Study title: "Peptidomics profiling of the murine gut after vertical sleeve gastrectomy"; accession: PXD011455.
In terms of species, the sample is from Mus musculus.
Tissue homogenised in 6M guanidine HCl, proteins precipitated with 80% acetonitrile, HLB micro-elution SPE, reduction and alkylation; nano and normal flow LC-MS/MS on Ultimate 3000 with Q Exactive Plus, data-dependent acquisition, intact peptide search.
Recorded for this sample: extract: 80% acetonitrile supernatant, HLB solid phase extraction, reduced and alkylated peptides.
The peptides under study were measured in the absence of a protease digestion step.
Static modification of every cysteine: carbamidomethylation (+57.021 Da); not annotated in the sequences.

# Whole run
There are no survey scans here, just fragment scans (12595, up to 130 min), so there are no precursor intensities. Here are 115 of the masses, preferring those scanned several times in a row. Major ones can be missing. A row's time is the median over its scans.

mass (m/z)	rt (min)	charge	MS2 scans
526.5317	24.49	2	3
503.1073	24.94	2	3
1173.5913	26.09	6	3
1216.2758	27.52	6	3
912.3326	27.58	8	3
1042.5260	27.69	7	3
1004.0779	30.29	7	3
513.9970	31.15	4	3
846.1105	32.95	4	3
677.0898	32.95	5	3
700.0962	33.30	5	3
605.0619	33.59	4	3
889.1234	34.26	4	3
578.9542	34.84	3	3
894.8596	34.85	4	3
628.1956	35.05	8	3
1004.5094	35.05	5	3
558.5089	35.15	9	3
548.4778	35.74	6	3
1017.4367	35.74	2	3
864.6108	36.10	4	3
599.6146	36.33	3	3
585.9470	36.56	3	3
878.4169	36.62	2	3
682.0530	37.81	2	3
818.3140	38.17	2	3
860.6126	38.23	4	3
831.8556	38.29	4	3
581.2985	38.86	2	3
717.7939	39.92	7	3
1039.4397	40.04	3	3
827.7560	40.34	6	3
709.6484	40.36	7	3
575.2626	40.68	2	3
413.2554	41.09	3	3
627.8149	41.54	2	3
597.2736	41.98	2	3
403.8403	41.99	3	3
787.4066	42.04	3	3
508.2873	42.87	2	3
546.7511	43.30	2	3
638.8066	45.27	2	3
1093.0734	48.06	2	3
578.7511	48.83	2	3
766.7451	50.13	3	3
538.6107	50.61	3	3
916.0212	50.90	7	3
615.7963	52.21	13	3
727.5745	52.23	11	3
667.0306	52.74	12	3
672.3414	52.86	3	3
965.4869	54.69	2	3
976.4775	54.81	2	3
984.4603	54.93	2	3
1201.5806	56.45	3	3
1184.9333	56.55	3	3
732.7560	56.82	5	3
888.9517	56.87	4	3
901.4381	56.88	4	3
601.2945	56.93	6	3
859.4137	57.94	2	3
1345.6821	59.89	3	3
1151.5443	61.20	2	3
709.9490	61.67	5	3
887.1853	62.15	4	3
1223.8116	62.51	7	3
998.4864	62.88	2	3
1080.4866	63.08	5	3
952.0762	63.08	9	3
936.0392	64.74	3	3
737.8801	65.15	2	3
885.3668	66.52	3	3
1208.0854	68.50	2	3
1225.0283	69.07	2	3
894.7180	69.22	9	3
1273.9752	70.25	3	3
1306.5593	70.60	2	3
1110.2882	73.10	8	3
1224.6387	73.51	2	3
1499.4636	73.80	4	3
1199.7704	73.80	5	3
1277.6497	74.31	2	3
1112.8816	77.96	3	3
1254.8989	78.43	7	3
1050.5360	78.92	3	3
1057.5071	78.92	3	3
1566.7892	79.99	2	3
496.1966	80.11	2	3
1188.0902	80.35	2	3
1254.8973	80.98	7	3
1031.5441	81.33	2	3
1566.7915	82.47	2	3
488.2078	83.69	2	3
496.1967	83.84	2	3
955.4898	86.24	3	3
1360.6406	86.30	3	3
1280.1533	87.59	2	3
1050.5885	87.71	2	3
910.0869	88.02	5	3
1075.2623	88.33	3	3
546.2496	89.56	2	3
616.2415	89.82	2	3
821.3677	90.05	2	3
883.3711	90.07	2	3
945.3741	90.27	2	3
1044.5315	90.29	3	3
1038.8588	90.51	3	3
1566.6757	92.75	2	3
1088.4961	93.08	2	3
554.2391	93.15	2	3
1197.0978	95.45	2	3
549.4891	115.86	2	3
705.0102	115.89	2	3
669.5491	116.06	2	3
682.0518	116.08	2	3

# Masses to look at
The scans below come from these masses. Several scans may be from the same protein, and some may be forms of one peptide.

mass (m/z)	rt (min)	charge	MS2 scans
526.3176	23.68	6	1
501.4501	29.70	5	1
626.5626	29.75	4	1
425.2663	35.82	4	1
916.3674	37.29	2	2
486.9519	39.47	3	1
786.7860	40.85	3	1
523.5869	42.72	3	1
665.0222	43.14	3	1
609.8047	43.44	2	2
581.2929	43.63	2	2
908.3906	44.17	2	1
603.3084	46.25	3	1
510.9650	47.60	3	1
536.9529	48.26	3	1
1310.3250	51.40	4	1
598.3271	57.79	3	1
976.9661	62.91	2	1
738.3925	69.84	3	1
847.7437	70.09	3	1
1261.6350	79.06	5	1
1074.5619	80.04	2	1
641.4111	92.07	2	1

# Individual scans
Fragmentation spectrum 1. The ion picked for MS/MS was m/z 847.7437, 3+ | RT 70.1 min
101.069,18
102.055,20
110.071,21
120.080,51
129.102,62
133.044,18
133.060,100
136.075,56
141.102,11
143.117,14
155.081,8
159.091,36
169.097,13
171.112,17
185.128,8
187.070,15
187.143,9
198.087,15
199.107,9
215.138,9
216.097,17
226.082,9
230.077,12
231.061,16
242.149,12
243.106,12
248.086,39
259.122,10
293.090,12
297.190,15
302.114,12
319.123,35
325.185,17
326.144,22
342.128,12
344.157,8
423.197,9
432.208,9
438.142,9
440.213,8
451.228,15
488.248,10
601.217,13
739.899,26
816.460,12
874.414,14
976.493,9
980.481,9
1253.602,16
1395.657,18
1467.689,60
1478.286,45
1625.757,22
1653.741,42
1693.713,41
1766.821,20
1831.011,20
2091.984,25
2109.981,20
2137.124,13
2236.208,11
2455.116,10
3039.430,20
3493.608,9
Possible sequences:
#1 APGVYTKVCNYVDWIQNTIADN | 99%
Protein: Anionic trypsin-2 (Prss2, P07146)
Annotated peaks:
101.069,18 = imm Q
102.055,20 = unknown
110.071,21 = unknown
120.080,51 = unknown
129.102,62 = unknown
133.044,18 = imm C(cam)
133.060,100 = y1+
136.075,56 = imm Y
141.102,11 = a2+
143.117,14 = unknown
155.081,8 = int(PG)
159.091,36 = imm W
169.097,13 = b2+
171.112,17 = unknown
185.128,8 = int(IA)
187.070,15 = int(AD)
187.143,9 = int(TI-CO)
198.087,15 = int(NT-H2O)
199.107,9 = unknown
215.138,9 = int(TI)
216.097,17 = int(NT)
226.082,9 = unknown
230.077,12 = y2-H2O+
231.061,16 = y2-NH3+
242.149,12 = int(IQ)
243.106,12 = int(QN)
248.086,39 = y2+
259.122,10 = unknown
293.090,12 = unknown
297.190,15 = a4+
302.114,12 = int(DW)
319.123,35 = y3+
325.185,17 = b4+
326.144,22 = int(QNT-H2O)
342.128,12 = unknown
344.157,8 = int(QNT)
423.197,9 = unknown
432.208,9 = y4+
438.142,9 = int(CNY)
440.213,8 = unknown
451.228,15 = unknown
488.248,10 = b5+
601.217,13 = unknown
739.899,26 = unknown
816.460,12 = b8+
874.414,14 = unknown
976.493,9 = b9+
980.481,9 = unknown
1253.602,16 = b11+
1395.657,18 = unknown
1467.689,60 = b13+
1478.286,45 = unknown
1625.757,22 = unknown
1653.741,42 = unknown
1693.713,41 = unknown
1766.821,20 = unknown
1831.011,20 = unknown
2091.984,25 = b18-H2O+
2109.981,20 = b18+
2137.124,13 = unknown
2236.208,11 = unknown
2455.116,10 = unknown
3039.430,20 = unknown
3493.608,9 = unknown

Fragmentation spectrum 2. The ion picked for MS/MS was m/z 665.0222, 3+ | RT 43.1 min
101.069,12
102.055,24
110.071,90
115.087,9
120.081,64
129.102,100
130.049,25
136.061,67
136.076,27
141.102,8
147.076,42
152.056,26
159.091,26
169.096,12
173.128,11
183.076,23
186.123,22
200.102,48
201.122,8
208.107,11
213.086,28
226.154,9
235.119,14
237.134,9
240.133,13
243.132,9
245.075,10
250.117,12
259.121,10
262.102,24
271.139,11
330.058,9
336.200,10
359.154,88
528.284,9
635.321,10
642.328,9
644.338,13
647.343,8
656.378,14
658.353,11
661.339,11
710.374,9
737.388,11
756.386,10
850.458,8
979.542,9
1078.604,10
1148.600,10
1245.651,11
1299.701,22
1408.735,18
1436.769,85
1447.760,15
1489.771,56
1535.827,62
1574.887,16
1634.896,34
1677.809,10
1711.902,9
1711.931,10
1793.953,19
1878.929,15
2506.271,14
Possible sequences:
#1 AQATGKPAQYIAVHVVPDQ | 90%
Protein: Macrophage migration inhibitory factor (Mif, P34884)
Annotated peaks:
101.069,12 = unknown
102.055,24 = unknown
110.071,90 = imm H
115.087,9 = unknown
120.081,64 = unknown
129.102,100 = unknown
130.049,25 = y1-NH3+
136.061,67 = unknown
136.076,27 = imm Y
141.102,8 = int(PA-CO)
147.076,42 = y1+
152.056,26 = unknown
159.091,26 = unknown
169.096,12 = int(PA)
173.128,11 = unknown
183.076,23 = b2-NH3+
186.123,22 = int(GK)
200.102,48 = b2+
201.122,8 = unknown
208.107,11 = unknown
213.086,28 = int(PD)
226.154,9 = int(KP)
235.119,14 = unknown
237.134,9 = int(VH)
240.133,13 = unknown
243.132,9 = unknown
245.075,10 = y2-NH3+
250.117,12 = unknown
259.121,10 = unknown
262.102,24 = y2+
271.139,11 = b3+
330.058,9 = unknown
336.200,10 = int(VHV)
359.154,88 = y3+
528.284,9 = unknown
635.321,10 = unknown
642.328,9 = unknown
644.338,13 = int(PAQYIA)
647.343,8 = unknown
656.378,14 = unknown
658.353,11 = unknown
661.339,11 = unknown
710.374,9 = b14-NH3++
737.388,11 = unknown
756.386,10 = unknown
850.458,8 = unknown
979.542,9 = unknown
1078.604,10 = unknown
1148.600,10 = unknown
1245.651,11 = unknown
1299.701,22 = b13+
1408.735,18 = unknown
1436.769,85 = b14+
1447.760,15 = unknown
1489.771,56 = unknown
1535.827,62 = b15+
1574.887,16 = unknown
1634.896,34 = b16+
1677.809,10 = unknown
1711.902,9 = unknown
1711.931,10 = unknown
1793.953,19 = y17+
1878.929,15 = unknown
2506.271,14 = unknown

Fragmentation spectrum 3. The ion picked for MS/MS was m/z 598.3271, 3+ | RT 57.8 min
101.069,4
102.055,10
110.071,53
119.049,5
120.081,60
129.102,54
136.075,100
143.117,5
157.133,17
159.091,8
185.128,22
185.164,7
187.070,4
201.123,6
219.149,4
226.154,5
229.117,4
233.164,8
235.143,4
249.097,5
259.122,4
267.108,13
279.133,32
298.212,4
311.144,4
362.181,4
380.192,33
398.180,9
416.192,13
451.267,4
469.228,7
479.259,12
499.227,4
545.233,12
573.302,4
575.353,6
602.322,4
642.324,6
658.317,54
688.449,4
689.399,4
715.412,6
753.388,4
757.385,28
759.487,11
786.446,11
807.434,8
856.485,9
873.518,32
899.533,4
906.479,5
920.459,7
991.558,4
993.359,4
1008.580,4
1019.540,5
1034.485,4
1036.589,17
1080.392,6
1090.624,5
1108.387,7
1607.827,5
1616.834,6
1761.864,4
Possible sequences:
#1 LAVKYIANYVLEHPY | 99%
Protein: Carboxypeptidase B (Cpb1, B2RS76)
Annotated peaks:
101.069,4 = unknown
102.055,10 = imm E
110.071,53 = imm H
119.049,5 = unknown
120.081,60 = unknown
129.102,54 = unknown
136.075,100 = imm Y
143.117,5 = unknown
157.133,17 = a2+
159.091,8 = unknown
185.128,22 = b2+
185.164,7 = unknown
187.070,4 = unknown
201.123,6 = unknown
219.149,4 = unknown
226.154,5 = unknown
229.117,4 = unknown
233.164,8 = unknown
235.143,4 = unknown
249.097,5 = int(EH-H2O)
259.122,4 = unknown
267.108,13 = int(EH)
279.133,32 = y2+
298.212,4 = unknown
311.144,4 = unknown
362.181,4 = int(LEH-H2O)
380.192,33 = int(LEH)
398.180,9 = y3-H2O+
416.192,13 = y3+
451.267,4 = unknown
469.228,7 = unknown
479.259,12 = int(VLEH)
499.227,4 = unknown
545.233,12 = y4+
573.302,4 = unknown
575.353,6 = b5+
602.322,4 = unknown
642.324,6 = unknown
658.317,54 = y5+
688.449,4 = unknown
689.399,4 = b12++
715.412,6 = unknown
753.388,4 = unknown
757.385,28 = y6+
759.487,11 = unknown
786.446,11 = unknown
807.434,8 = unknown
856.485,9 = b8-NH3+
873.518,32 = b8+
899.533,4 = unknown
906.479,5 = unknown
920.459,7 = y7+
991.558,4 = unknown
993.359,4 = unknown
1008.580,4 = a9+
1019.540,5 = b9-NH3+
1034.485,4 = y8+
1036.589,17 = b9+
1080.392,6 = unknown
1090.624,5 = unknown
1108.387,7 = unknown
1607.827,5 = unknown
1616.834,6 = unknown
1761.864,4 = unknown

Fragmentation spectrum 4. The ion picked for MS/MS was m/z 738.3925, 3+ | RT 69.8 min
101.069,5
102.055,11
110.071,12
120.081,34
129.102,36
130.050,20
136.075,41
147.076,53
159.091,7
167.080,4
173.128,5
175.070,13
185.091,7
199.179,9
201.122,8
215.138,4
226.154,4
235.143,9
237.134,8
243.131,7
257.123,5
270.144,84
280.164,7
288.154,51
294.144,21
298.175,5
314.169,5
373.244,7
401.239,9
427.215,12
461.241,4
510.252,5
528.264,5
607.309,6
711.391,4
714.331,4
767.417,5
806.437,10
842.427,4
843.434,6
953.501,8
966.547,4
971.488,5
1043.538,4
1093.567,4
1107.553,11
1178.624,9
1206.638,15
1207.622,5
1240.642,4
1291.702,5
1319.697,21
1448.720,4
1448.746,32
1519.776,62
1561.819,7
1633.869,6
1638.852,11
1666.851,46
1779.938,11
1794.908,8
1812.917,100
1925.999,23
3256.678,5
Possible sequences:
#1 SSLLPSLETWKQHVLEAFQ | 90%
Protein: D-3-phosphoglycerate dehydrogenase (Phgdh, Q61753)
Annotated peaks:
101.069,5 = imm Q
102.055,11 = imm E
110.071,12 = imm H
120.081,34 = imm F
129.102,36 = unknown
130.050,20 = y1-NH3+
136.075,41 = unknown
147.076,53 = y1+
159.091,7 = imm W
167.080,4 = int(PS-H2O)
173.128,5 = int(SL-CO)
175.070,13 = b2+
185.091,7 = int(PS)
199.179,9 = unknown
201.122,8 = int(SL)
215.138,4 = int(LE-CO)
226.154,4 = unknown
235.143,9 = unknown
237.134,8 = int(HV)
243.131,7 = int(LE)
257.123,5 = unknown
270.144,84 = b3-H2O+
280.164,7 = int(LPS-H2O)
288.154,51 = b3+
294.144,21 = y2+
298.175,5 = int(LPS)
314.169,5 = int(LEA)
373.244,7 = a4+
401.239,9 = b4+
427.215,12 = int(PSLE)
461.241,4 = int(LEAF)
510.252,5 = unknown
528.264,5 = int(PSLET)
607.309,6 = y5+
711.391,4 = unknown
714.331,4 = unknown
767.417,5 = unknown
806.437,10 = unknown
842.427,4 = unknown
843.434,6 = y7+
953.501,8 = unknown
966.547,4 = unknown
971.488,5 = y8+
1043.538,4 = unknown
1093.567,4 = unknown
1107.553,11 = unknown
1178.624,9 = unknown
1206.638,15 = unknown
1207.622,5 = unknown
1240.642,4 = unknown
1291.702,5 = unknown
1319.697,21 = unknown
1448.720,4 = unknown
1448.746,32 = unknown
1519.776,62 = unknown
1561.819,7 = unknown
1633.869,6 = unknown
1638.852,11 = unknown
1666.851,46 = unknown
1779.938,11 = unknown
1794.908,8 = y15-H2O+
1812.917,100 = y15+
1925.999,23 = y16+
3256.678,5 = unknown

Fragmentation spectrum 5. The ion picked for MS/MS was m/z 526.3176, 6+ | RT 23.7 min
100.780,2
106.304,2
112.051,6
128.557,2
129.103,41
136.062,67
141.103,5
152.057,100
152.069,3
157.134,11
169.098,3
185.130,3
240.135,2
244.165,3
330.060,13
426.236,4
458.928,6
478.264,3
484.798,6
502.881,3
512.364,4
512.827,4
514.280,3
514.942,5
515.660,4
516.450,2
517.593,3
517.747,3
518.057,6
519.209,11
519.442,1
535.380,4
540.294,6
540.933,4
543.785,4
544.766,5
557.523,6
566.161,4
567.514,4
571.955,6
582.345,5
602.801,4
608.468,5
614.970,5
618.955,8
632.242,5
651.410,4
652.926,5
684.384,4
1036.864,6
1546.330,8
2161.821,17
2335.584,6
Possible sequences: no peptide assigned

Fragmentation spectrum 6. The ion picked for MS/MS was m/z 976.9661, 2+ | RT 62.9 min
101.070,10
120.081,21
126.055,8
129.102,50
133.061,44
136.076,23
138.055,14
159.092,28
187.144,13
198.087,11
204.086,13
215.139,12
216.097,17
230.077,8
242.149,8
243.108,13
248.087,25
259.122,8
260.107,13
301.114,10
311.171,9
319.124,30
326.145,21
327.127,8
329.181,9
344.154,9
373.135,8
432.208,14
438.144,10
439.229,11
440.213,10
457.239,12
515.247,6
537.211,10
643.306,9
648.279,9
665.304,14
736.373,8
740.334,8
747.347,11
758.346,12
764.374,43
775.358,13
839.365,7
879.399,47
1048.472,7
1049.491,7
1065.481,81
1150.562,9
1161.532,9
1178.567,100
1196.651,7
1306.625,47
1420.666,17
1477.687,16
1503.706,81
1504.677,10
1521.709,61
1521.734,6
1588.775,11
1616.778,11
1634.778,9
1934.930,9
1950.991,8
Compared with scan 1, this peptide measures about 588.29 Da lighter. The peaks in common include scan 1's y1+, y2+, y3+ and y4+. Shifted by that mass: scan 1's b11+ to 665.304 (b5+ here), b13+ to 879.399 (b7+ here), b18+ to 1521.709 (b12+ here).
Possible sequences:
#1 KVCNYVDWIQNTIADN | 99%
Protein: Anionic trypsin-2 (Prss2, P07146)
Annotated peaks:
101.070,10 = imm Q
120.081,21 = unknown
126.055,8 = unknown
129.102,50 = unknown
133.061,44 = y1+
136.076,23 = imm Y
138.055,14 = unknown
159.092,28 = imm W
187.144,13 = int(TI-CO)
198.087,11 = int(NT-H2O)
204.086,13 = unknown
215.139,12 = int(TI)
216.097,17 = int(NT)
230.077,8 = y2-H2O+
242.149,8 = int(IQ)
243.108,13 = int(QN)
248.087,25 = y2+
259.122,8 = unknown
260.107,13 = int(VC)
301.114,10 = y3-H2O+
311.171,9 = int(NTI-H2O)
319.124,30 = y3+
326.145,21 = int(QNT-H2O)
327.127,8 = unknown
329.181,9 = int(NTI)
344.154,9 = int(QNT)
373.135,8 = unknown
432.208,14 = y4+
438.144,10 = int(CNY)
439.229,11 = unknown
440.213,10 = unknown
457.239,12 = int(IQNT)
515.247,6 = y5-H2O+
537.211,10 = int(VCNY)
643.306,9 = unknown
648.279,9 = b5-NH3+
665.304,14 = b5+
736.373,8 = unknown
740.334,8 = unknown
747.347,11 = b6-NH3+
758.346,12 = unknown
764.374,43 = b6+
775.358,13 = y7+
839.365,7 = unknown
879.399,47 = b7+
1048.472,7 = unknown
1049.491,7 = unknown
1065.481,81 = b8+
1150.562,9 = a9+
1161.532,9 = b9-NH3+
1178.567,100 = b9+
1196.651,7 = unknown
1306.625,47 = b10+
1420.666,17 = b11+
1477.687,16 = unknown
1503.706,81 = b12-H2O+
1504.677,10 = b12-NH3+
1521.709,61 = b12+
1521.734,6 = unknown
1588.775,11 = unknown
1616.778,11 = b13-H2O+
1634.778,9 = unknown
1934.930,9 = unknown
1950.991,8 = unknown

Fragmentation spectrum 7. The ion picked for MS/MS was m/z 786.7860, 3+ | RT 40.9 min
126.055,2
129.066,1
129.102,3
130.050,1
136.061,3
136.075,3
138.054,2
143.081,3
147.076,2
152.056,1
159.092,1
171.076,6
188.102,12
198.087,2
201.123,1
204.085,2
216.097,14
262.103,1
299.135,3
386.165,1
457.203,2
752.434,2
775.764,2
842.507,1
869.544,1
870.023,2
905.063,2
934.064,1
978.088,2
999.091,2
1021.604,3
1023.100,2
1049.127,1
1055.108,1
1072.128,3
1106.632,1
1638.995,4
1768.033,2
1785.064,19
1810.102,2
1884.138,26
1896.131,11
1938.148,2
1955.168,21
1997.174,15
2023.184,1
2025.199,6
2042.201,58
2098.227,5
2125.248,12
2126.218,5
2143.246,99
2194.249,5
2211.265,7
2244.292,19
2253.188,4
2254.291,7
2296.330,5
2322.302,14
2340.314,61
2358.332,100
Possible sequences:
#1 NTTSAVTVKSAIRRLKELKDQ | 90%
Protein: Large ribosomal subunit protein eL43 (Rpl37a, P61514)
Annotated peaks:
126.055,2 = unknown
129.066,1 = y1-H2O+
129.102,3 = unknown
130.050,1 = y1-NH3+
136.061,3 = unknown
136.075,3 = unknown
138.054,2 = unknown
143.081,3 = unknown
147.076,2 = y1+
152.056,1 = unknown
159.092,1 = unknown
171.076,6 = unknown
188.102,12 = a2+
198.087,2 = b2-H2O+
201.123,1 = int(VT)
204.085,2 = unknown
216.097,14 = b2+
262.103,1 = y2+
299.135,3 = b3-H2O+
386.165,1 = b4-H2O+
457.203,2 = b5-H2O+
752.434,2 = unknown
775.764,2 = unknown
842.507,1 = y14++
869.544,1 = unknown
870.023,2 = unknown
905.063,2 = unknown
934.064,1 = y16-NH3++
978.088,2 = y17++
999.091,2 = unknown
1021.604,3 = y18++
1023.100,2 = unknown
1049.127,1 = b19++
1055.108,1 = unknown
1072.128,3 = y19++
1106.632,1 = b20++
1638.995,4 = unknown
1768.033,2 = y15-NH3+
1785.064,19 = y15+
1810.102,2 = unknown
1884.138,26 = y16+
1896.131,11 = unknown
1938.148,2 = y17-NH3+
1955.168,21 = y17+
1997.174,15 = unknown
2023.184,1 = unknown
2025.199,6 = unknown
2042.201,58 = y18+
2098.227,5 = unknown
2125.248,12 = y19-H2O+
2126.218,5 = y19-NH3+
2143.246,99 = y19+
2194.249,5 = b20-H2O+
2211.265,7 = unknown
2244.292,19 = y20+
2253.188,4 = unknown
2254.291,7 = unknown
2296.330,5 = unknown
2322.302,14 = unknown
2340.314,61 = unknown
2358.332,100 = p+

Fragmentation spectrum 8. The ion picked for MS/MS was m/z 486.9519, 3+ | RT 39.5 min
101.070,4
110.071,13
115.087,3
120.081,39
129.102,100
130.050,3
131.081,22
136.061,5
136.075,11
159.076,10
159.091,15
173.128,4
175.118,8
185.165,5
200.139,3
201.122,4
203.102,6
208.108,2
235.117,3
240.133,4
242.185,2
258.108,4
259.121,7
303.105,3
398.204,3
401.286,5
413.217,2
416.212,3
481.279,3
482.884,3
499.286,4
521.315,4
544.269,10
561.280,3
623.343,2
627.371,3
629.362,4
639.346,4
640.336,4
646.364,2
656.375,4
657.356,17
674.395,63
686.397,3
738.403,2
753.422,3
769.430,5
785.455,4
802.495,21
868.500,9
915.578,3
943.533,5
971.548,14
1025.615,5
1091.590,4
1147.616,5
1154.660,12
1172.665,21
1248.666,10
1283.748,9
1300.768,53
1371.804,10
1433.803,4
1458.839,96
Possible sequences:
#1 SAKEQIKWSLLR | 99%
Protein: Coatomer subunit zeta-1 (Copz1, P61924)
Annotated peaks:
101.070,4 = imm Q
110.071,13 = unknown
115.087,3 = unknown
120.081,39 = unknown
129.102,100 = unknown
130.050,3 = unknown
131.081,22 = a2+
136.061,5 = unknown
136.075,11 = unknown
159.076,10 = b2+
159.091,15 = imm W
173.128,4 = int(SL-CO)
175.118,8 = y1+
185.165,5 = unknown
200.139,3 = int(AK)
201.122,4 = int(SL)
203.102,6 = unknown
208.108,2 = unknown
235.117,3 = unknown
240.133,4 = unknown
242.185,2 = int(IK)
258.108,4 = int(EQ)
259.121,7 = unknown
303.105,3 = unknown
398.204,3 = b4-H2O+
401.286,5 = y3+
413.217,2 = unknown
416.212,3 = b4+
481.279,3 = p-NH3+++
482.884,3 = unknown
499.286,4 = int(KEQI)
521.315,4 = unknown
544.269,10 = b5+
561.280,3 = unknown
623.343,2 = unknown
627.371,3 = unknown
629.362,4 = a6+
639.346,4 = b6-H2O+
640.336,4 = b6-NH3+
646.364,2 = unknown
656.375,4 = y5-H2O+
657.356,17 = b6+
674.395,63 = y5+
686.397,3 = y11++
738.403,2 = unknown
753.422,3 = unknown
769.430,5 = unknown
785.455,4 = b7+
802.495,21 = y6+
868.500,9 = unknown
915.578,3 = y7+
943.533,5 = unknown
971.548,14 = unknown
1025.615,5 = y8-H2O+
1091.590,4 = unknown
1147.616,5 = unknown
1154.660,12 = y9-H2O+
1172.665,21 = y9+
1248.666,10 = unknown
1283.748,9 = y10-NH3+
1300.768,53 = y10+
1371.804,10 = y11+
1433.803,4 = unknown
1458.839,96 = p+

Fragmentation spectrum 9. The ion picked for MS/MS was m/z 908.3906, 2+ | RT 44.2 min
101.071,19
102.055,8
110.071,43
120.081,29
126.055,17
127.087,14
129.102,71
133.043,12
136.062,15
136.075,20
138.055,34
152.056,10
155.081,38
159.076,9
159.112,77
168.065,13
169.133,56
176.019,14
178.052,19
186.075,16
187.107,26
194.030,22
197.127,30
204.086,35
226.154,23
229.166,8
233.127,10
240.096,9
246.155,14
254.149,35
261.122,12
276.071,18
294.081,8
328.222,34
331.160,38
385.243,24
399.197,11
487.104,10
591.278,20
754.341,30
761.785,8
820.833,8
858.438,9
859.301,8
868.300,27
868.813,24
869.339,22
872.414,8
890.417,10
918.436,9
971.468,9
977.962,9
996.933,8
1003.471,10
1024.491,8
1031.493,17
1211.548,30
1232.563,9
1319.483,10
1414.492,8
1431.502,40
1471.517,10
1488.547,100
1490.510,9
Possible sequences:
#1 KSDPYYDNCCQGPVL | 90%
Protein: Syncollin (Sycn, Q8VCK7)
Annotated peaks:
101.071,19 = imm Q
102.055,8 = unknown
110.071,43 = unknown
120.081,29 = unknown
126.055,17 = unknown
127.087,14 = unknown
129.102,71 = unknown
133.043,12 = imm C(cam)
136.062,15 = unknown
136.075,20 = imm Y
138.055,34 = unknown
152.056,10 = unknown
155.081,38 = unknown
159.076,9 = unknown
159.112,77 = unknown
168.065,13 = unknown
169.133,56 = unknown
176.019,14 = unknown
178.052,19 = unknown
186.075,16 = unknown
187.107,26 = unknown
194.030,22 = unknown
197.127,30 = unknown
204.086,35 = unknown
226.154,23 = unknown
229.166,8 = unknown
233.127,10 = unknown
240.096,9 = unknown
246.155,14 = unknown
254.149,35 = int(GPV)
261.122,12 = unknown
276.071,18 = unknown
294.081,8 = unknown
328.222,34 = y3+
331.160,38 = b3+
385.243,24 = y4+
399.197,11 = unknown
487.104,10 = unknown
591.278,20 = b5+
754.341,30 = b6+
761.785,8 = unknown
820.833,8 = unknown
858.438,9 = unknown
859.301,8 = unknown
868.300,27 = unknown
868.813,24 = unknown
869.339,22 = unknown
872.414,8 = unknown
890.417,10 = unknown
918.436,9 = unknown
971.468,9 = unknown
977.962,9 = unknown
996.933,8 = unknown
1003.471,10 = unknown
1024.491,8 = unknown
1031.493,17 = unknown
1211.548,30 = unknown
1232.563,9 = unknown
1319.483,10 = unknown
1414.492,8 = b11-NH3+
1431.502,40 = unknown
1471.517,10 = b12-NH3+
1488.547,100 = b12+
1490.510,9 = unknown

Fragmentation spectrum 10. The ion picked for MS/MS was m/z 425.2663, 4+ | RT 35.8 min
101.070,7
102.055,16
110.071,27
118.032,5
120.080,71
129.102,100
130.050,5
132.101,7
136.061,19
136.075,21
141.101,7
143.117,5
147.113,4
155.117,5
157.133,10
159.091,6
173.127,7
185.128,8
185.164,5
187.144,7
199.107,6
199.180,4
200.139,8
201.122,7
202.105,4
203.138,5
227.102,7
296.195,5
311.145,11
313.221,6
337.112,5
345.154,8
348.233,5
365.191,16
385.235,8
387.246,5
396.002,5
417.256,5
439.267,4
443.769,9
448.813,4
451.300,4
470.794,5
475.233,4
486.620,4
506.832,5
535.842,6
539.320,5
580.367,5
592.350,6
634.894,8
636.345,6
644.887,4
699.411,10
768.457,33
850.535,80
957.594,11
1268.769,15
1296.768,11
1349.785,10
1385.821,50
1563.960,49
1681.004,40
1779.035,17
Possible sequences:
#1 KLAPEFAKRNVKLIA | 90%
Protein: Peroxiredoxin-6 (Prdx6, O08709)
Annotated peaks:
101.070,7 = unknown
102.055,16 = imm E
110.071,27 = unknown
118.032,5 = unknown
120.080,71 = imm F
129.102,100 = unknown
130.050,5 = unknown
132.101,7 = unknown
136.061,19 = unknown
136.075,21 = unknown
141.101,7 = unknown
143.117,5 = unknown
147.113,4 = unknown
155.117,5 = unknown
157.133,10 = unknown
159.091,6 = unknown
173.127,7 = unknown
185.128,8 = y2-H2O+
185.164,5 = unknown
187.144,7 = unknown
199.107,6 = unknown
199.180,4 = unknown
200.139,8 = unknown
201.122,7 = unknown
202.105,4 = unknown
203.138,5 = y2+
227.102,7 = unknown
296.195,5 = b3-NH3+
311.145,11 = unknown
313.221,6 = b3+
337.112,5 = unknown
345.154,8 = unknown
348.233,5 = unknown
365.191,16 = unknown
385.235,8 = unknown
387.246,5 = y10+++
396.002,5 = unknown
417.256,5 = unknown
439.267,4 = unknown
443.769,9 = unknown
448.813,4 = unknown
451.300,4 = unknown
470.794,5 = unknown
475.233,4 = unknown
486.620,4 = unknown
506.832,5 = y9++
535.842,6 = unknown
539.320,5 = b5+
580.367,5 = y10++
592.350,6 = unknown
634.894,8 = unknown
636.345,6 = unknown
644.887,4 = y11++
699.411,10 = unknown
768.457,33 = unknown
850.535,80 = unknown
957.594,11 = unknown
1268.769,15 = unknown
1296.768,11 = unknown
1349.785,10 = unknown
1385.821,50 = y12+
1563.960,49 = unknown
1681.004,40 = unknown
1779.035,17 = unknown

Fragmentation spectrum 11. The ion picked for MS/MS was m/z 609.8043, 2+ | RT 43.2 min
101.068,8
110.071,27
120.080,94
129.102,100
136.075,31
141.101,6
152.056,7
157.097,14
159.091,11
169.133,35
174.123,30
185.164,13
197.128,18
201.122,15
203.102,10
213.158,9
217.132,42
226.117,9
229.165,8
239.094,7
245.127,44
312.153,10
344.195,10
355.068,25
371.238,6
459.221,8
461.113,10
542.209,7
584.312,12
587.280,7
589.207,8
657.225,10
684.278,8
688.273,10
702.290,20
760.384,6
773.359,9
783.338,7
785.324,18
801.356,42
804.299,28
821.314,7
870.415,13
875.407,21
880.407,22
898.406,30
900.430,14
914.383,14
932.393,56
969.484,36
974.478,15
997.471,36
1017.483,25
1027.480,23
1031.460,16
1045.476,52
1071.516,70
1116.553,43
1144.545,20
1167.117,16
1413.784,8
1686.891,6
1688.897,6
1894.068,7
Possible sequences:
#1 FPVDDDDKIVG-[Amidated] | 99%
Protein: Anionic trypsin-2 (Prss2, P07146) (or a close relative)
Annotated peaks:
101.068,8 = unknown
110.071,27 = unknown
120.080,94 = imm F
129.102,100 = unknown
136.075,31 = unknown
141.101,6 = unknown
152.056,7 = unknown
157.097,14 = unknown
159.091,11 = unknown
169.133,35 = unknown
174.123,30 = y2+
185.164,13 = unknown
197.128,18 = unknown
201.122,15 = unknown
203.102,10 = unknown
213.158,9 = unknown
217.132,42 = a2+
226.117,9 = unknown
229.165,8 = unknown
239.094,7 = unknown
245.127,44 = b2+
312.153,10 = int(PVD)
344.195,10 = b3+
355.068,25 = unknown
371.238,6 = unknown
459.221,8 = b4+
461.113,10 = int(DDDD)
542.209,7 = int(PVDDD)
584.312,12 = unknown
587.280,7 = unknown
589.207,8 = unknown
657.225,10 = unknown
684.278,8 = unknown
688.273,10 = unknown
702.290,20 = unknown
760.384,6 = y7+
773.359,9 = unknown
783.338,7 = unknown
785.324,18 = unknown
801.356,42 = unknown
804.299,28 = b7+
821.314,7 = unknown
870.415,13 = unknown
875.407,21 = y8+
880.407,22 = unknown
898.406,30 = unknown
900.430,14 = unknown
914.383,14 = b8-H2O+
932.393,56 = b8+
969.484,36 = unknown
974.478,15 = y9+
997.471,36 = unknown
1017.483,25 = a9+
1027.480,23 = unknown
1031.460,16 = unknown
1045.476,52 = b9+
1071.516,70 = y10+
1116.553,43 = a10+
1144.545,20 = b10+
1167.117,16 = unknown
1413.784,8 = unknown
1686.891,6 = unknown
1688.897,6 = unknown
1894.068,7 = unknown

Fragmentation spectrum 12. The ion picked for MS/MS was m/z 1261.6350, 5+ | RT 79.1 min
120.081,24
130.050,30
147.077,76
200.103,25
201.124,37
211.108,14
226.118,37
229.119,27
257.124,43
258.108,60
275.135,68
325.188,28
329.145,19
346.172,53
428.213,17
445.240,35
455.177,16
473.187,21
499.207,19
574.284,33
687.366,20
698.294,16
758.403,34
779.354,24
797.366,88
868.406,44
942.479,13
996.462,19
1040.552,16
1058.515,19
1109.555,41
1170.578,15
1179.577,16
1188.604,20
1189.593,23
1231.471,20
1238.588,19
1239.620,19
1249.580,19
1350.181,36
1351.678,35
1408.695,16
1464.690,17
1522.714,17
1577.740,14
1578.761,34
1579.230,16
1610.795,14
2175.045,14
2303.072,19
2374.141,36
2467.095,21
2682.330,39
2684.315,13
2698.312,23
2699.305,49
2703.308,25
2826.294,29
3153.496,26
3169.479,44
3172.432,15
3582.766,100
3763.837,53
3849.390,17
Possible sequences: no confident match

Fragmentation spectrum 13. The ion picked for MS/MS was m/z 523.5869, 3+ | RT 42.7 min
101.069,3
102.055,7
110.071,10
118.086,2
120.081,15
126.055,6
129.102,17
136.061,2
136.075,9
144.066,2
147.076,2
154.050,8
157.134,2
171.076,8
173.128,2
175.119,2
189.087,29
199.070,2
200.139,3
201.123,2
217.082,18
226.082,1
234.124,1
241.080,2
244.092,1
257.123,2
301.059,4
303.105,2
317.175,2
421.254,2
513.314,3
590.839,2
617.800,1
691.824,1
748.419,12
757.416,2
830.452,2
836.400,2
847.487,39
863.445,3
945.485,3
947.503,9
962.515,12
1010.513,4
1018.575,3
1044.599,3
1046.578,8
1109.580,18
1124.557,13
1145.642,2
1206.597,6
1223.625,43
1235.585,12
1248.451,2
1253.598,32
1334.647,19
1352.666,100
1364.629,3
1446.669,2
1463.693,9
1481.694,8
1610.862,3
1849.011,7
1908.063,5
Possible sequences:
#1 SEENFDGNRVFRV | 99%
Protein: Carboxypeptidase B (Cpb1, B2RS76)
Annotated peaks:
101.069,3 = unknown
102.055,7 = imm E
110.071,10 = unknown
118.086,2 = y1+
120.081,15 = imm F
126.055,6 = unknown
129.102,17 = unknown
136.061,2 = unknown
136.075,9 = unknown
144.066,2 = unknown
147.076,2 = unknown
154.050,8 = unknown
157.134,2 = unknown
171.076,8 = unknown
173.128,2 = unknown
175.119,2 = unknown
189.087,29 = a2+
199.070,2 = b2-H2O+
200.139,3 = unknown
201.123,2 = unknown
217.082,18 = b2+
226.082,1 = int(EN-H2O)
234.124,1 = unknown
241.080,2 = unknown
244.092,1 = int(EN)
257.123,2 = unknown
301.059,4 = unknown
303.105,2 = unknown
317.175,2 = unknown
421.254,2 = y3+
513.314,3 = unknown
590.839,2 = unknown
617.800,1 = unknown
691.824,1 = unknown
748.419,12 = unknown
757.416,2 = unknown
830.452,2 = y7-NH3+
836.400,2 = unknown
847.487,39 = y7+
863.445,3 = unknown
945.485,3 = y8-NH3+
947.503,9 = unknown
962.515,12 = y8+
1010.513,4 = unknown
1018.575,3 = unknown
1044.599,3 = unknown
1046.578,8 = unknown
1109.580,18 = y9+
1124.557,13 = unknown
1145.642,2 = unknown
1206.597,6 = y10-NH3+
1223.625,43 = y10+
1235.585,12 = unknown
1248.451,2 = unknown
1253.598,32 = unknown
1334.647,19 = y11-H2O+
1352.666,100 = y11+
1364.629,3 = unknown
1446.669,2 = unknown
1463.693,9 = y12-H2O+
1481.694,8 = unknown
1610.862,3 = unknown
1849.011,7 = unknown
1908.063,5 = unknown

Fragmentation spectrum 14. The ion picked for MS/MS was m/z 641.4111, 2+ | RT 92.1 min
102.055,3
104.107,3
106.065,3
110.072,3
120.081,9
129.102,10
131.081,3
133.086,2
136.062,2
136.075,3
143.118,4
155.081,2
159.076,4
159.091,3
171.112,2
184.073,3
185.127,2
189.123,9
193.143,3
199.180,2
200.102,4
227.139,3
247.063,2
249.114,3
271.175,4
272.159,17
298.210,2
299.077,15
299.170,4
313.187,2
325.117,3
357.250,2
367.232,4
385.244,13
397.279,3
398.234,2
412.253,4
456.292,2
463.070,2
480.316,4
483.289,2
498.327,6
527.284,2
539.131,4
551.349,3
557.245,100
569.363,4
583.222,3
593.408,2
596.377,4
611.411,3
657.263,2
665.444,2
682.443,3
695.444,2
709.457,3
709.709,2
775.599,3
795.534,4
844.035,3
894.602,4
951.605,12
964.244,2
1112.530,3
Possible sequences:
#1 SALLILALVGAAVA | 99%
Protein: Anionic trypsin-2 (Prss2, P07146)
Annotated peaks:
102.055,3 = unknown
104.107,3 = unknown
106.065,3 = unknown
110.072,3 = unknown
120.081,9 = unknown
129.102,10 = unknown
131.081,3 = a2+
133.086,2 = unknown
136.062,2 = unknown
136.075,3 = unknown
143.118,4 = unknown
155.081,2 = unknown
159.076,4 = b2+
159.091,3 = unknown
171.112,2 = y2-H2O+
184.073,3 = unknown
185.127,2 = unknown
189.123,9 = y2+
193.143,3 = unknown
199.180,2 = unknown
200.102,4 = int(GAA)
227.139,3 = unknown
247.063,2 = unknown
249.114,3 = unknown
271.175,4 = unknown
272.159,17 = b3+
298.210,2 = int(ALL)
299.077,15 = unknown
299.170,4 = int(VGAA)
313.187,2 = y4-H2O+
325.117,3 = unknown
357.250,2 = a4+
367.232,4 = b4-H2O+
385.244,13 = b4+
397.279,3 = int(LALV)
398.234,2 = unknown
412.253,4 = unknown
456.292,2 = unknown
463.070,2 = unknown
480.316,4 = b5-H2O+
483.289,2 = unknown
498.327,6 = b5+
527.284,2 = unknown
539.131,4 = unknown
551.349,3 = unknown
557.245,100 = unknown
569.363,4 = unknown
583.222,3 = unknown
593.408,2 = b6-H2O+
596.377,4 = unknown
611.411,3 = b6+
657.263,2 = unknown
665.444,2 = unknown
682.443,3 = b7+
695.444,2 = unknown
709.457,3 = unknown
709.709,2 = unknown
775.599,3 = unknown
795.534,4 = b8+
844.035,3 = unknown
894.602,4 = b9+
951.605,12 = b10+
964.244,2 = unknown
1112.530,3 = unknown

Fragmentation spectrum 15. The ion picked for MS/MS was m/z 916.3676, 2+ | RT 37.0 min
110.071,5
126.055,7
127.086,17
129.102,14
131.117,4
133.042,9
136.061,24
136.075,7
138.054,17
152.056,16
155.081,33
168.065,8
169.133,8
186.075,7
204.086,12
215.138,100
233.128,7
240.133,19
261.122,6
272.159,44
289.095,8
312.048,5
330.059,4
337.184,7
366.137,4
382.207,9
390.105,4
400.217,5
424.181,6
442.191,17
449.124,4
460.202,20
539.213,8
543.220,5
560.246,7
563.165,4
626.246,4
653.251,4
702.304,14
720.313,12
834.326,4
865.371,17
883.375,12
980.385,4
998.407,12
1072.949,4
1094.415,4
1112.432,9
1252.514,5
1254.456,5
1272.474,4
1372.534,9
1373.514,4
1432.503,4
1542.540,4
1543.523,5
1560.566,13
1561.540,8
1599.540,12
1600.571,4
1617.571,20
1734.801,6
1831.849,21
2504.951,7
Possible sequences:
#1 EKSDPYYDNCCQGPV | 99%
Protein: Syncollin (Sycn, Q8VCK7)
Annotated peaks:
110.071,5 = unknown
126.055,7 = unknown
127.086,17 = int(GP-CO)
129.102,14 = unknown
131.117,4 = unknown
133.042,9 = imm C(cam)
136.061,24 = unknown
136.075,7 = imm Y
138.054,17 = unknown
152.056,16 = unknown
155.081,33 = int(GP)
168.065,8 = unknown
169.133,8 = unknown
186.075,7 = unknown
204.086,12 = unknown
215.138,100 = y2+
233.128,7 = int(PY-CO)
240.133,19 = b2-H2O+
261.122,6 = int(PY)
272.159,44 = y3+
289.095,8 = int(CQ)
312.048,5 = unknown
330.059,4 = unknown
337.184,7 = unknown
366.137,4 = unknown
382.207,9 = y4-H2O+
390.105,4 = int(DNC)
400.217,5 = y4+
424.181,6 = int(PYY)
442.191,17 = b7++
449.124,4 = int(CCQ)
460.202,20 = b4+
539.213,8 = int(DPYY)
543.220,5 = y5-NH3+
560.246,7 = y5+
563.165,4 = int(NCCQ)
626.246,4 = unknown
653.251,4 = int(PYYDN)
702.304,14 = b6-H2O+
720.313,12 = b6+
834.326,4 = y7+
865.371,17 = b7-H2O+
883.375,12 = b7+
980.385,4 = b8-H2O+
998.407,12 = b8+
1072.949,4 = unknown
1094.415,4 = y9-H2O+
1112.432,9 = b9+
1252.514,5 = unknown
1254.456,5 = b10-H2O+
1272.474,4 = b10+
1372.534,9 = y11+
1373.514,4 = unknown
1432.503,4 = b11+
1542.540,4 = b12-H2O+
1543.523,5 = b12-NH3+
1560.566,13 = b12+
1561.540,8 = unknown
1599.540,12 = unknown
1600.571,4 = b13-NH3+
1617.571,20 = b13+
1734.801,6 = unknown
1831.849,21 = unknown
2504.951,7 = unknown

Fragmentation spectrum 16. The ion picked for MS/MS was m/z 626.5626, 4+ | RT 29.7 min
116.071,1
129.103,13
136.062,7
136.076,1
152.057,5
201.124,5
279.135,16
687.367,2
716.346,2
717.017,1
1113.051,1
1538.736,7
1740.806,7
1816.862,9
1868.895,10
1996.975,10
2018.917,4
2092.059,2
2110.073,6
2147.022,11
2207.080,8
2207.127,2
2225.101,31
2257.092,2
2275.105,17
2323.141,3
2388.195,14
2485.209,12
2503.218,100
Possible sequences:
#1 DLKKSDGTRTCARLYEKSDPY | 90%
Protein: Syncollin (Sycn, Q8VCK7)
Annotated peaks:
116.071,1 = unknown
129.103,13 = unknown
136.062,7 = unknown
136.076,1 = imm Y
152.057,5 = unknown
201.124,5 = a2+
279.135,16 = y2+
687.367,2 = b6+
716.346,2 = y18+++
717.017,1 = unknown
1113.051,1 = b19++
1538.736,7 = unknown
1740.806,7 = unknown
1816.862,9 = y15+
1868.895,10 = unknown
1996.975,10 = unknown
2018.917,4 = y17+
2092.059,2 = b18-H2O+
2110.073,6 = b18+
2147.022,11 = y18+
2207.080,8 = b19-H2O+
2207.127,2 = unknown
2225.101,31 = b19+
2257.092,2 = y19-H2O+
2275.105,17 = y19+
2323.141,3 = unknown
2388.195,14 = y20+
2485.209,12 = unknown
2503.218,100 = p+

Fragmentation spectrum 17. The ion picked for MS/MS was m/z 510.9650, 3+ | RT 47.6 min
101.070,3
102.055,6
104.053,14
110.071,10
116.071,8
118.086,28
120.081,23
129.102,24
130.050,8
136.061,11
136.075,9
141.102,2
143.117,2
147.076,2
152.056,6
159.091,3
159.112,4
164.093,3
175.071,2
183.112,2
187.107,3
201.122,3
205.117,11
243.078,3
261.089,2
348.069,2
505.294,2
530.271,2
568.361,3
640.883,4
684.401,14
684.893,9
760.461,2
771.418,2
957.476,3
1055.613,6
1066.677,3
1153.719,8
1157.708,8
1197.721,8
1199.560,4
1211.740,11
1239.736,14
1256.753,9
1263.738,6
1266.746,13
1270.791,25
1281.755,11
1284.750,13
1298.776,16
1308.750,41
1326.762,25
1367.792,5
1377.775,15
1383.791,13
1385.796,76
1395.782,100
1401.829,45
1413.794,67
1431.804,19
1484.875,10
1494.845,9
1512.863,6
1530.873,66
Possible sequences:
#1 [Acetyl]-SMLRLQKRLASSV | 99%
Protein: Large ribosomal subunit protein eL19 (Rpl19, P84099)
Annotated peaks:
101.070,3 = imm Q
102.055,6 = a1+
104.053,14 = imm M
110.071,10 = unknown
116.071,8 = unknown
118.086,28 = y1+
120.081,23 = unknown
129.102,24 = unknown
130.050,8 = b1+
136.061,11 = unknown
136.075,9 = unknown
141.102,2 = unknown
143.117,2 = unknown
147.076,2 = int(SS-CO)
152.056,6 = unknown
159.091,3 = unknown
159.112,4 = unknown
164.093,3 = unknown
175.071,2 = int(SS)
183.112,2 = unknown
187.107,3 = y2-H2O+
201.122,3 = unknown
205.117,11 = y2+
243.078,3 = b2-H2O+
261.089,2 = b2+
348.069,2 = unknown
505.294,2 = unknown
530.271,2 = b4+
568.361,3 = unknown
640.883,4 = unknown
684.401,14 = unknown
684.893,9 = unknown
760.461,2 = y7+
771.418,2 = b6+
957.476,3 = unknown
1055.613,6 = b8+
1066.677,3 = unknown
1153.719,8 = unknown
1157.708,8 = y10+
1197.721,8 = unknown
1199.560,4 = unknown
1211.740,11 = a10+
1239.736,14 = b10+
1256.753,9 = unknown
1263.738,6 = unknown
1266.746,13 = unknown
1270.791,25 = y11+
1281.755,11 = unknown
1284.750,13 = unknown
1298.776,16 = unknown
1308.750,41 = b11-H2O+
1326.762,25 = b11+
1367.792,5 = unknown
1377.775,15 = unknown
1383.791,13 = unknown
1385.796,76 = a12+
1395.782,100 = b12-H2O+
1401.829,45 = y12+
1413.794,67 = b12+
1431.804,19 = unknown
1484.875,10 = unknown
1494.845,9 = unknown
1512.863,6 = unknown
1530.873,66 = p+

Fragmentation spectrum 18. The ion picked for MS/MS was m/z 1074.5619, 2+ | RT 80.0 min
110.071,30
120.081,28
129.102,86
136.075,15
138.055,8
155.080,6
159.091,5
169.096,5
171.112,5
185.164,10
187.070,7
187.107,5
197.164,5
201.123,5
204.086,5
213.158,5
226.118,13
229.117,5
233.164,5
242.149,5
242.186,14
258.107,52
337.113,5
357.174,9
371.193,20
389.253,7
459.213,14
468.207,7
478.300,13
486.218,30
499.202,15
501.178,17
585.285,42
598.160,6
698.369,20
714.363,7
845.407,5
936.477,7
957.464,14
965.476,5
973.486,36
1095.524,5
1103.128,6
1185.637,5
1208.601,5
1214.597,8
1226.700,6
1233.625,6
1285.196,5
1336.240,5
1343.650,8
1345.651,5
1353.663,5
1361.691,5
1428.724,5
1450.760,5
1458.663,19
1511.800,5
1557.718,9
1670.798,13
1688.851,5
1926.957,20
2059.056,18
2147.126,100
Possible sequences:
#1 [Acetyl]-SGALDVLQMKEEDVLKFLA | 99%
Protein: Small ribosomal subunit protein uS2 (Rpsa, P14206)
Annotated peaks:
110.071,30 = unknown
120.081,28 = imm F
129.102,86 = unknown
136.075,15 = unknown
138.055,8 = unknown
155.080,6 = unknown
159.091,5 = unknown
169.096,5 = unknown
171.112,5 = unknown
185.164,10 = unknown
187.070,7 = b2+
187.107,5 = unknown
197.164,5 = unknown
201.123,5 = unknown
204.086,5 = unknown
213.158,5 = unknown
226.118,13 = unknown
229.117,5 = unknown
233.164,5 = unknown
242.149,5 = int(GAL)
242.186,14 = unknown
258.107,52 = b3+
337.113,5 = unknown
357.174,9 = int(GALD)
371.193,20 = b4+
389.253,7 = int(LKF)
459.213,14 = unknown
468.207,7 = b5-H2O+
478.300,13 = y4+
486.218,30 = b5+
499.202,15 = unknown
501.178,17 = unknown
585.285,42 = b6+
598.160,6 = unknown
698.369,20 = b7+
714.363,7 = unknown
845.407,5 = unknown
936.477,7 = unknown
957.464,14 = b9+
965.476,5 = unknown
973.486,36 = b17++
1095.524,5 = unknown
1103.128,6 = unknown
1185.637,5 = unknown
1208.601,5 = unknown
1214.597,8 = b11+
1226.700,6 = unknown
1233.625,6 = unknown
1285.196,5 = unknown
1336.240,5 = unknown
1343.650,8 = b12+
1345.651,5 = unknown
1353.663,5 = unknown
1361.691,5 = unknown
1428.724,5 = unknown
1450.760,5 = y12+
1458.663,19 = b13+
1511.800,5 = unknown
1557.718,9 = b14+
1670.798,13 = b15+
1688.851,5 = unknown
1926.957,20 = unknown
2059.056,18 = b18+
2147.126,100 = unknown

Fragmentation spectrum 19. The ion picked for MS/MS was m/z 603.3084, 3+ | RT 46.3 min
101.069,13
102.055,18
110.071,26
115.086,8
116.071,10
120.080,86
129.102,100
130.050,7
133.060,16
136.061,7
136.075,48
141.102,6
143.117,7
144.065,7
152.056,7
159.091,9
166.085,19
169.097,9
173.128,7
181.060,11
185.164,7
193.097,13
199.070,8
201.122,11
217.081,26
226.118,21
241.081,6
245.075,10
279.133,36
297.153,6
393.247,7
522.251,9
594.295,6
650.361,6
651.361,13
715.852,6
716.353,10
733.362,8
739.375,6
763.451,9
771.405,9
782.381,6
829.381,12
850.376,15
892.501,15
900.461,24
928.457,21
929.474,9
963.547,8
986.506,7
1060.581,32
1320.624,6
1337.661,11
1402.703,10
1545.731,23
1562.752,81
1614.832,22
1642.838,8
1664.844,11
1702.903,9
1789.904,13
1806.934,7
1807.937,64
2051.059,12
Possible sequences:
#1 [Acetyl]-TDSKYFTTTKKGEIF | 45%
#2 TDSKYFTTTKK[Acetyl]GEIF | 10%
#3 TDSKYFTTTK[Acetyl]KGEIF | 5%
Protein: AP-1 complex subunit beta-1 (Ap1b1, O35643), if the peptide is right
Annotated peaks (first sequence):
101.069,13 = unknown
102.055,18 = imm E
110.071,26 = unknown
115.086,8 = unknown
116.071,10 = a1+
120.080,86 = imm F
129.102,100 = unknown
130.050,7 = unknown
133.060,16 = unknown
136.061,7 = unknown
136.075,48 = imm Y
141.102,6 = unknown
143.117,7 = unknown
144.065,7 = b1+
152.056,7 = unknown
159.091,9 = unknown
166.085,19 = y1+
169.097,9 = unknown
173.128,7 = unknown
181.060,11 = unknown
185.164,7 = unknown
193.097,13 = unknown
199.070,8 = unknown
201.122,11 = unknown
217.081,26 = unknown
226.118,21 = unknown
241.081,6 = b2-H2O+
245.075,10 = unknown
279.133,36 = unknown
297.153,6 = unknown
393.247,7 = unknown
522.251,9 = unknown
594.295,6 = unknown
650.361,6 = unknown
651.361,13 = unknown
715.852,6 = unknown
716.353,10 = unknown
733.362,8 = unknown
739.375,6 = unknown
763.451,9 = unknown
771.405,9 = unknown
782.381,6 = unknown
829.381,12 = unknown
850.376,15 = unknown
892.501,15 = unknown
900.461,24 = unknown
928.457,21 = unknown
929.474,9 = unknown
963.547,8 = unknown
986.506,7 = unknown
1060.581,32 = unknown
1320.624,6 = unknown
1337.661,11 = unknown
1402.703,10 = unknown
1545.731,23 = unknown
1562.752,81 = unknown
1614.832,22 = a14+
1642.838,8 = b14+
1664.844,11 = y14+
1702.903,9 = unknown
1789.904,13 = unknown
1806.934,7 = unknown
1807.937,64 = unknown
2051.059,12 = unknown

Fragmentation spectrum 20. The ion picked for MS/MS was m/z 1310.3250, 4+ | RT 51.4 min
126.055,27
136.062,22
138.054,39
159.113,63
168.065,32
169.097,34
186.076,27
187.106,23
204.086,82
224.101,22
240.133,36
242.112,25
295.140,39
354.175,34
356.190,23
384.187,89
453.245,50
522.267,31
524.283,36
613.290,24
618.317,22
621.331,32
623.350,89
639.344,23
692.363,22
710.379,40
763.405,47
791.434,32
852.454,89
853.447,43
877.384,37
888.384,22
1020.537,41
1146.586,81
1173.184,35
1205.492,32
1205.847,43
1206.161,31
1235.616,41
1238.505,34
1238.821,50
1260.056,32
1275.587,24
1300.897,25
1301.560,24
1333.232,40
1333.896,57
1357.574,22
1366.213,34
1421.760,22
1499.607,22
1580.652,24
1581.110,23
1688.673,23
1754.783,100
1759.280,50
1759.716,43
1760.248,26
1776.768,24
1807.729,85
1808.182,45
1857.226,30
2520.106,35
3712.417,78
Possible sequences: no peptide assigned

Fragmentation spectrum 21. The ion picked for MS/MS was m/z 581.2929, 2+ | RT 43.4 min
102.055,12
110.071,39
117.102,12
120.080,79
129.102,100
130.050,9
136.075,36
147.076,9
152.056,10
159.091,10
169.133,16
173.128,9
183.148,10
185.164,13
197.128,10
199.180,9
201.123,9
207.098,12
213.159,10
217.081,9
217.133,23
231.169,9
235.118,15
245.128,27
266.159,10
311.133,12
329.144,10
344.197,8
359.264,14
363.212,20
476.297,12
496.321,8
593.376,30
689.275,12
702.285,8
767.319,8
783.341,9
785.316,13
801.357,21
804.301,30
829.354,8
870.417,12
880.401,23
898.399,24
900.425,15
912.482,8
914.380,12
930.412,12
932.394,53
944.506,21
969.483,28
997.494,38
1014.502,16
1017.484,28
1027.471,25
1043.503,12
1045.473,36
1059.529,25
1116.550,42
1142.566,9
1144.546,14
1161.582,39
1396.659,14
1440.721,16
Compared with scan 11, this peptide measures about 57.02 Da lighter. The peaks in common include scan 11's b2+, b3+, b7+, b8+ and b9+. Shifted by that mass: that scan's y2+ to 117.102 (y1+ here), y10+ to 1014.502 (y9+ here).
Possible sequences:
#1 FPVDDDDKIV-[Amidated] | 99%
Protein: Anionic trypsin-2 (Prss2, P07146) (or a close relative)
Annotated peaks:
102.055,12 = unknown
110.071,39 = unknown
117.102,12 = y1+
120.080,79 = imm F
129.102,100 = unknown
130.050,9 = unknown
136.075,36 = unknown
147.076,9 = unknown
152.056,10 = unknown
159.091,10 = unknown
169.133,16 = unknown
173.128,9 = unknown
183.148,10 = unknown
185.164,13 = unknown
197.128,10 = unknown
199.180,9 = unknown
201.123,9 = unknown
207.098,12 = unknown
213.159,10 = unknown
217.081,9 = unknown
217.133,23 = a2+
231.169,9 = unknown
235.118,15 = unknown
245.128,27 = b2+
266.159,10 = unknown
311.133,12 = unknown
329.144,10 = unknown
344.197,8 = b3+
359.264,14 = unknown
363.212,20 = unknown
476.297,12 = unknown
496.321,8 = unknown
593.376,30 = unknown
689.275,12 = b6+
702.285,8 = unknown
767.319,8 = unknown
783.341,9 = unknown
785.316,13 = unknown
801.357,21 = y7-NH3+
804.301,30 = b7+
829.354,8 = unknown
870.417,12 = unknown
880.401,23 = unknown
898.399,24 = unknown
900.425,15 = y8-NH3+
912.482,8 = unknown
914.380,12 = b8-H2O+
930.412,12 = unknown
932.394,53 = b8+
944.506,21 = unknown
969.483,28 = unknown
997.494,38 = unknown
1014.502,16 = y9+
1017.484,28 = a9+
1027.471,25 = b9-H2O+
1043.503,12 = unknown
1045.473,36 = b9+
1059.529,25 = unknown
1116.550,42 = unknown
1142.566,9 = unknown
1144.546,14 = unknown
1161.582,39 = unknown
1396.659,14 = unknown
1440.721,16 = unknown

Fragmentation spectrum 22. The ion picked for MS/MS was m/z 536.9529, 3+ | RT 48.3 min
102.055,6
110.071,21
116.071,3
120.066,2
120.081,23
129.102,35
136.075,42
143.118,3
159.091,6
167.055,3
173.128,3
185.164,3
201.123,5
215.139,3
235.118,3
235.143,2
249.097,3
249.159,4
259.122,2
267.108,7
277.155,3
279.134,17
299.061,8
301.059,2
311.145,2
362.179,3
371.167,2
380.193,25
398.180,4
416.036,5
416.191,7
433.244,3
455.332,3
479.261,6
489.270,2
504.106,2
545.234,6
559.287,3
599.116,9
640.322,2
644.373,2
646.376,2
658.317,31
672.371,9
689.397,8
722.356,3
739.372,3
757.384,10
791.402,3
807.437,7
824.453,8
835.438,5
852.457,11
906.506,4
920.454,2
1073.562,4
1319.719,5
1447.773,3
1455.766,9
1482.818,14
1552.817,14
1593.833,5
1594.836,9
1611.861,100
Against scan 3, the neutral mass is about 184.12 Da lighter. Recurring here: that scan's y2+, y3+, y4+, y5+, y6+ and y7+. Moved by the same mass: that scan's b8+ to 689.397 (b6+ here), b9+ to 852.457 (b7+ here).
Possible sequences:
#1 VKYIANYVLEHPY | 99%
Protein: Carboxypeptidase B (Cpb1, B2RS76)
Annotated peaks:
102.055,6 = imm E
110.071,21 = imm H
116.071,3 = unknown
120.066,2 = unknown
120.081,23 = unknown
129.102,35 = unknown
136.075,42 = imm Y
143.118,3 = unknown
159.091,6 = unknown
167.055,3 = unknown
173.128,3 = unknown
185.164,3 = unknown
201.123,5 = unknown
215.139,3 = unknown
235.118,3 = unknown
235.143,2 = unknown
249.097,3 = unknown
249.159,4 = unknown
259.122,2 = unknown
267.108,7 = unknown
277.155,3 = unknown
279.134,17 = y2+
299.061,8 = unknown
301.059,2 = unknown
311.145,2 = unknown
362.179,3 = int(LEH-H2O)
371.167,2 = unknown
380.193,25 = int(LEH)
398.180,4 = y3-H2O+
416.036,5 = unknown
416.191,7 = y3+
433.244,3 = unknown
455.332,3 = unknown
479.261,6 = int(VLEH)
489.270,2 = unknown
504.106,2 = unknown
545.234,6 = y4+
559.287,3 = unknown
599.116,9 = unknown
640.322,2 = unknown
644.373,2 = unknown
646.376,2 = unknown
658.317,31 = y5+
672.371,9 = b6-NH3+
689.397,8 = b6+
722.356,3 = unknown
739.372,3 = y6-H2O+
757.384,10 = y6+
791.402,3 = unknown
807.437,7 = unknown
824.453,8 = unknown
835.438,5 = b7-NH3+
852.457,11 = b7+
906.506,4 = unknown
920.454,2 = y7+
1073.562,4 = unknown
1319.719,5 = unknown
1447.773,3 = unknown
1455.766,9 = unknown
1482.818,14 = unknown
1552.817,14 = unknown
1593.833,5 = unknown
1594.836,9 = unknown
1611.861,100 = unknown

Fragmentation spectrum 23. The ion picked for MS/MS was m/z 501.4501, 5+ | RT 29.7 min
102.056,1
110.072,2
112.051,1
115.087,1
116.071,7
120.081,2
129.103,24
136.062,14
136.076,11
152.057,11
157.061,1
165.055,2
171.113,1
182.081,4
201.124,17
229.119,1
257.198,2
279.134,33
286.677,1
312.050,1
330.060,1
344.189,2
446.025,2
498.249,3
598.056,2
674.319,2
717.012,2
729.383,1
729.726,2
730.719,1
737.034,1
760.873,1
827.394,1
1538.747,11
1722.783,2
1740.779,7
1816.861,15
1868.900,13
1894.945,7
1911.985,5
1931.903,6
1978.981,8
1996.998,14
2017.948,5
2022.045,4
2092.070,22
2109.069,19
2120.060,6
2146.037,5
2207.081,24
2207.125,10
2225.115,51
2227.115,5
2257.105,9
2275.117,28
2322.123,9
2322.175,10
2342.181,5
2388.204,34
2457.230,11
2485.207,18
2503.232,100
Same neutral mass as scan 16, in a different charge state and at about the same time. The peaks in common include that scan's b19+, y2+, y15+, y19+ and y20+.
Possible sequences:
#1 DLKKSDGTRTCARLYEKSDPY | 90%
Protein: Syncollin (Sycn, Q8VCK7)
Annotated peaks:
102.056,1 = imm E
110.072,2 = unknown
112.051,1 = unknown
115.087,1 = unknown
116.071,7 = unknown
120.081,2 = unknown
129.103,24 = unknown
136.062,14 = unknown
136.076,11 = imm Y
152.057,11 = unknown
157.061,1 = unknown
165.055,2 = unknown
171.113,1 = unknown
182.081,4 = y1+
201.124,17 = a2+
229.119,1 = b2+
257.198,2 = int(KK)
279.134,33 = y2+
286.677,1 = b5++
312.050,1 = unknown
330.060,1 = unknown
344.189,2 = b6++
446.025,2 = unknown
498.249,3 = unknown
598.056,2 = unknown
674.319,2 = unknown
717.012,2 = unknown
729.383,1 = unknown
729.726,2 = unknown
730.719,1 = unknown
737.034,1 = unknown
760.873,1 = unknown
827.394,1 = unknown
1538.747,11 = unknown
1722.783,2 = unknown
1740.779,7 = unknown
1816.861,15 = y15+
1868.900,13 = unknown
1894.945,7 = b16+
1911.985,5 = unknown
1931.903,6 = y16+
1978.981,8 = unknown
1996.998,14 = unknown
2017.948,5 = unknown
2022.045,4 = unknown
2092.070,22 = b18-H2O+
2109.069,19 = unknown
2120.060,6 = unknown
2146.037,5 = unknown
2207.081,24 = b19-H2O+
2207.125,10 = unknown
2225.115,51 = b19+
2227.115,5 = unknown
2257.105,9 = y19-H2O+
2275.117,28 = y19+
2322.123,9 = unknown
2322.175,10 = b20+
2342.181,5 = unknown
2388.204,34 = y20+
2457.230,11 = unknown
2485.207,18 = unknown
2503.232,100 = p+

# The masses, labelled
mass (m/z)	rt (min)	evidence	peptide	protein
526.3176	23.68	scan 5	unlabelled	-
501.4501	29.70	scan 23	DLKKSDGTRTCARLYEKSDPY	Sycn
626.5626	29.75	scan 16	DLKKSDGTRTCARLYEKSDPY	Sycn
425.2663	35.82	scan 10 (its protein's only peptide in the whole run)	KLAPEFAKRNVKLIA	Prdx6 (rests on one peptide)
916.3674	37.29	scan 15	EKSDPYYDNCCQGPV	Sycn
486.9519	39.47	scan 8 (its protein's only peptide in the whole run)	SAKEQIKWSLLR	Copz1 (rests on one peptide)
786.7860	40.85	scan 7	NTTSAVTVKSAIRRLKELKDQ	Rpl37a
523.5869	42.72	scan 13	SEENFDGNRVFRV	Cpb1
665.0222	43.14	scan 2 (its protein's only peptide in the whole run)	AQATGKPAQYIAVHVVPDQ	Mif (rests on one peptide)
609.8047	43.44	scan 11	FPVDDDDKIVG-[Amidated]	Prss2 (or a close relative)
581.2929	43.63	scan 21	FPVDDDDKIV-[Amidated]	Prss2 (or a close relative)
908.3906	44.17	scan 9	KSDPYYDNCCQGPVL	Sycn
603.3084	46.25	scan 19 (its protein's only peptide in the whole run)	[Acetyl]-TDSKYFTTTKKGEIF (only a guess)	Ap1b1, if the peptide is right (rests on one peptide)
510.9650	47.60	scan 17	[Acetyl]-SMLRLQKRLASSV	Rpl19
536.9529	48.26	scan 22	VKYIANYVLEHPY	Cpb1
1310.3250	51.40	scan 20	unlabelled	-
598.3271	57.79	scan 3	LAVKYIANYVLEHPY	Cpb1
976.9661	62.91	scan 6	KVCNYVDWIQNTIADN	Prss2
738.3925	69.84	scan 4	SSLLPSLETWKQHVLEAFQ	Phgdh
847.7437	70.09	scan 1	APGVYTKVCNYVDWIQNTIADN	Prss2
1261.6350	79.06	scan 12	unlabelled	-
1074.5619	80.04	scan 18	[Acetyl]-SGALDVLQMKEEDVLKFLA	Rpsa
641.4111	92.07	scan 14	SALLILALVGAAVA	Prss2

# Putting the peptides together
- Scans 1, 6, 11, 14 and 21: 5 peptides of Anionic trypsin-2 (Prss2, P07146). These scans cover residues 2-26 and 225-246 of its 246 residues. 2 of the peptides could also come from a close relative.
- Scans 3, 13 and 22: 3 peptides of Carboxypeptidase B (Cpb1, B2RS76). These scans cover residues 16-28 and 401-415 of its 415 residues.
- Scans 9, 15, 16 and 23: 3 peptides of Syncollin (Sycn, Q8VCK7). These scans cover residues 28-58 of its 134 residues.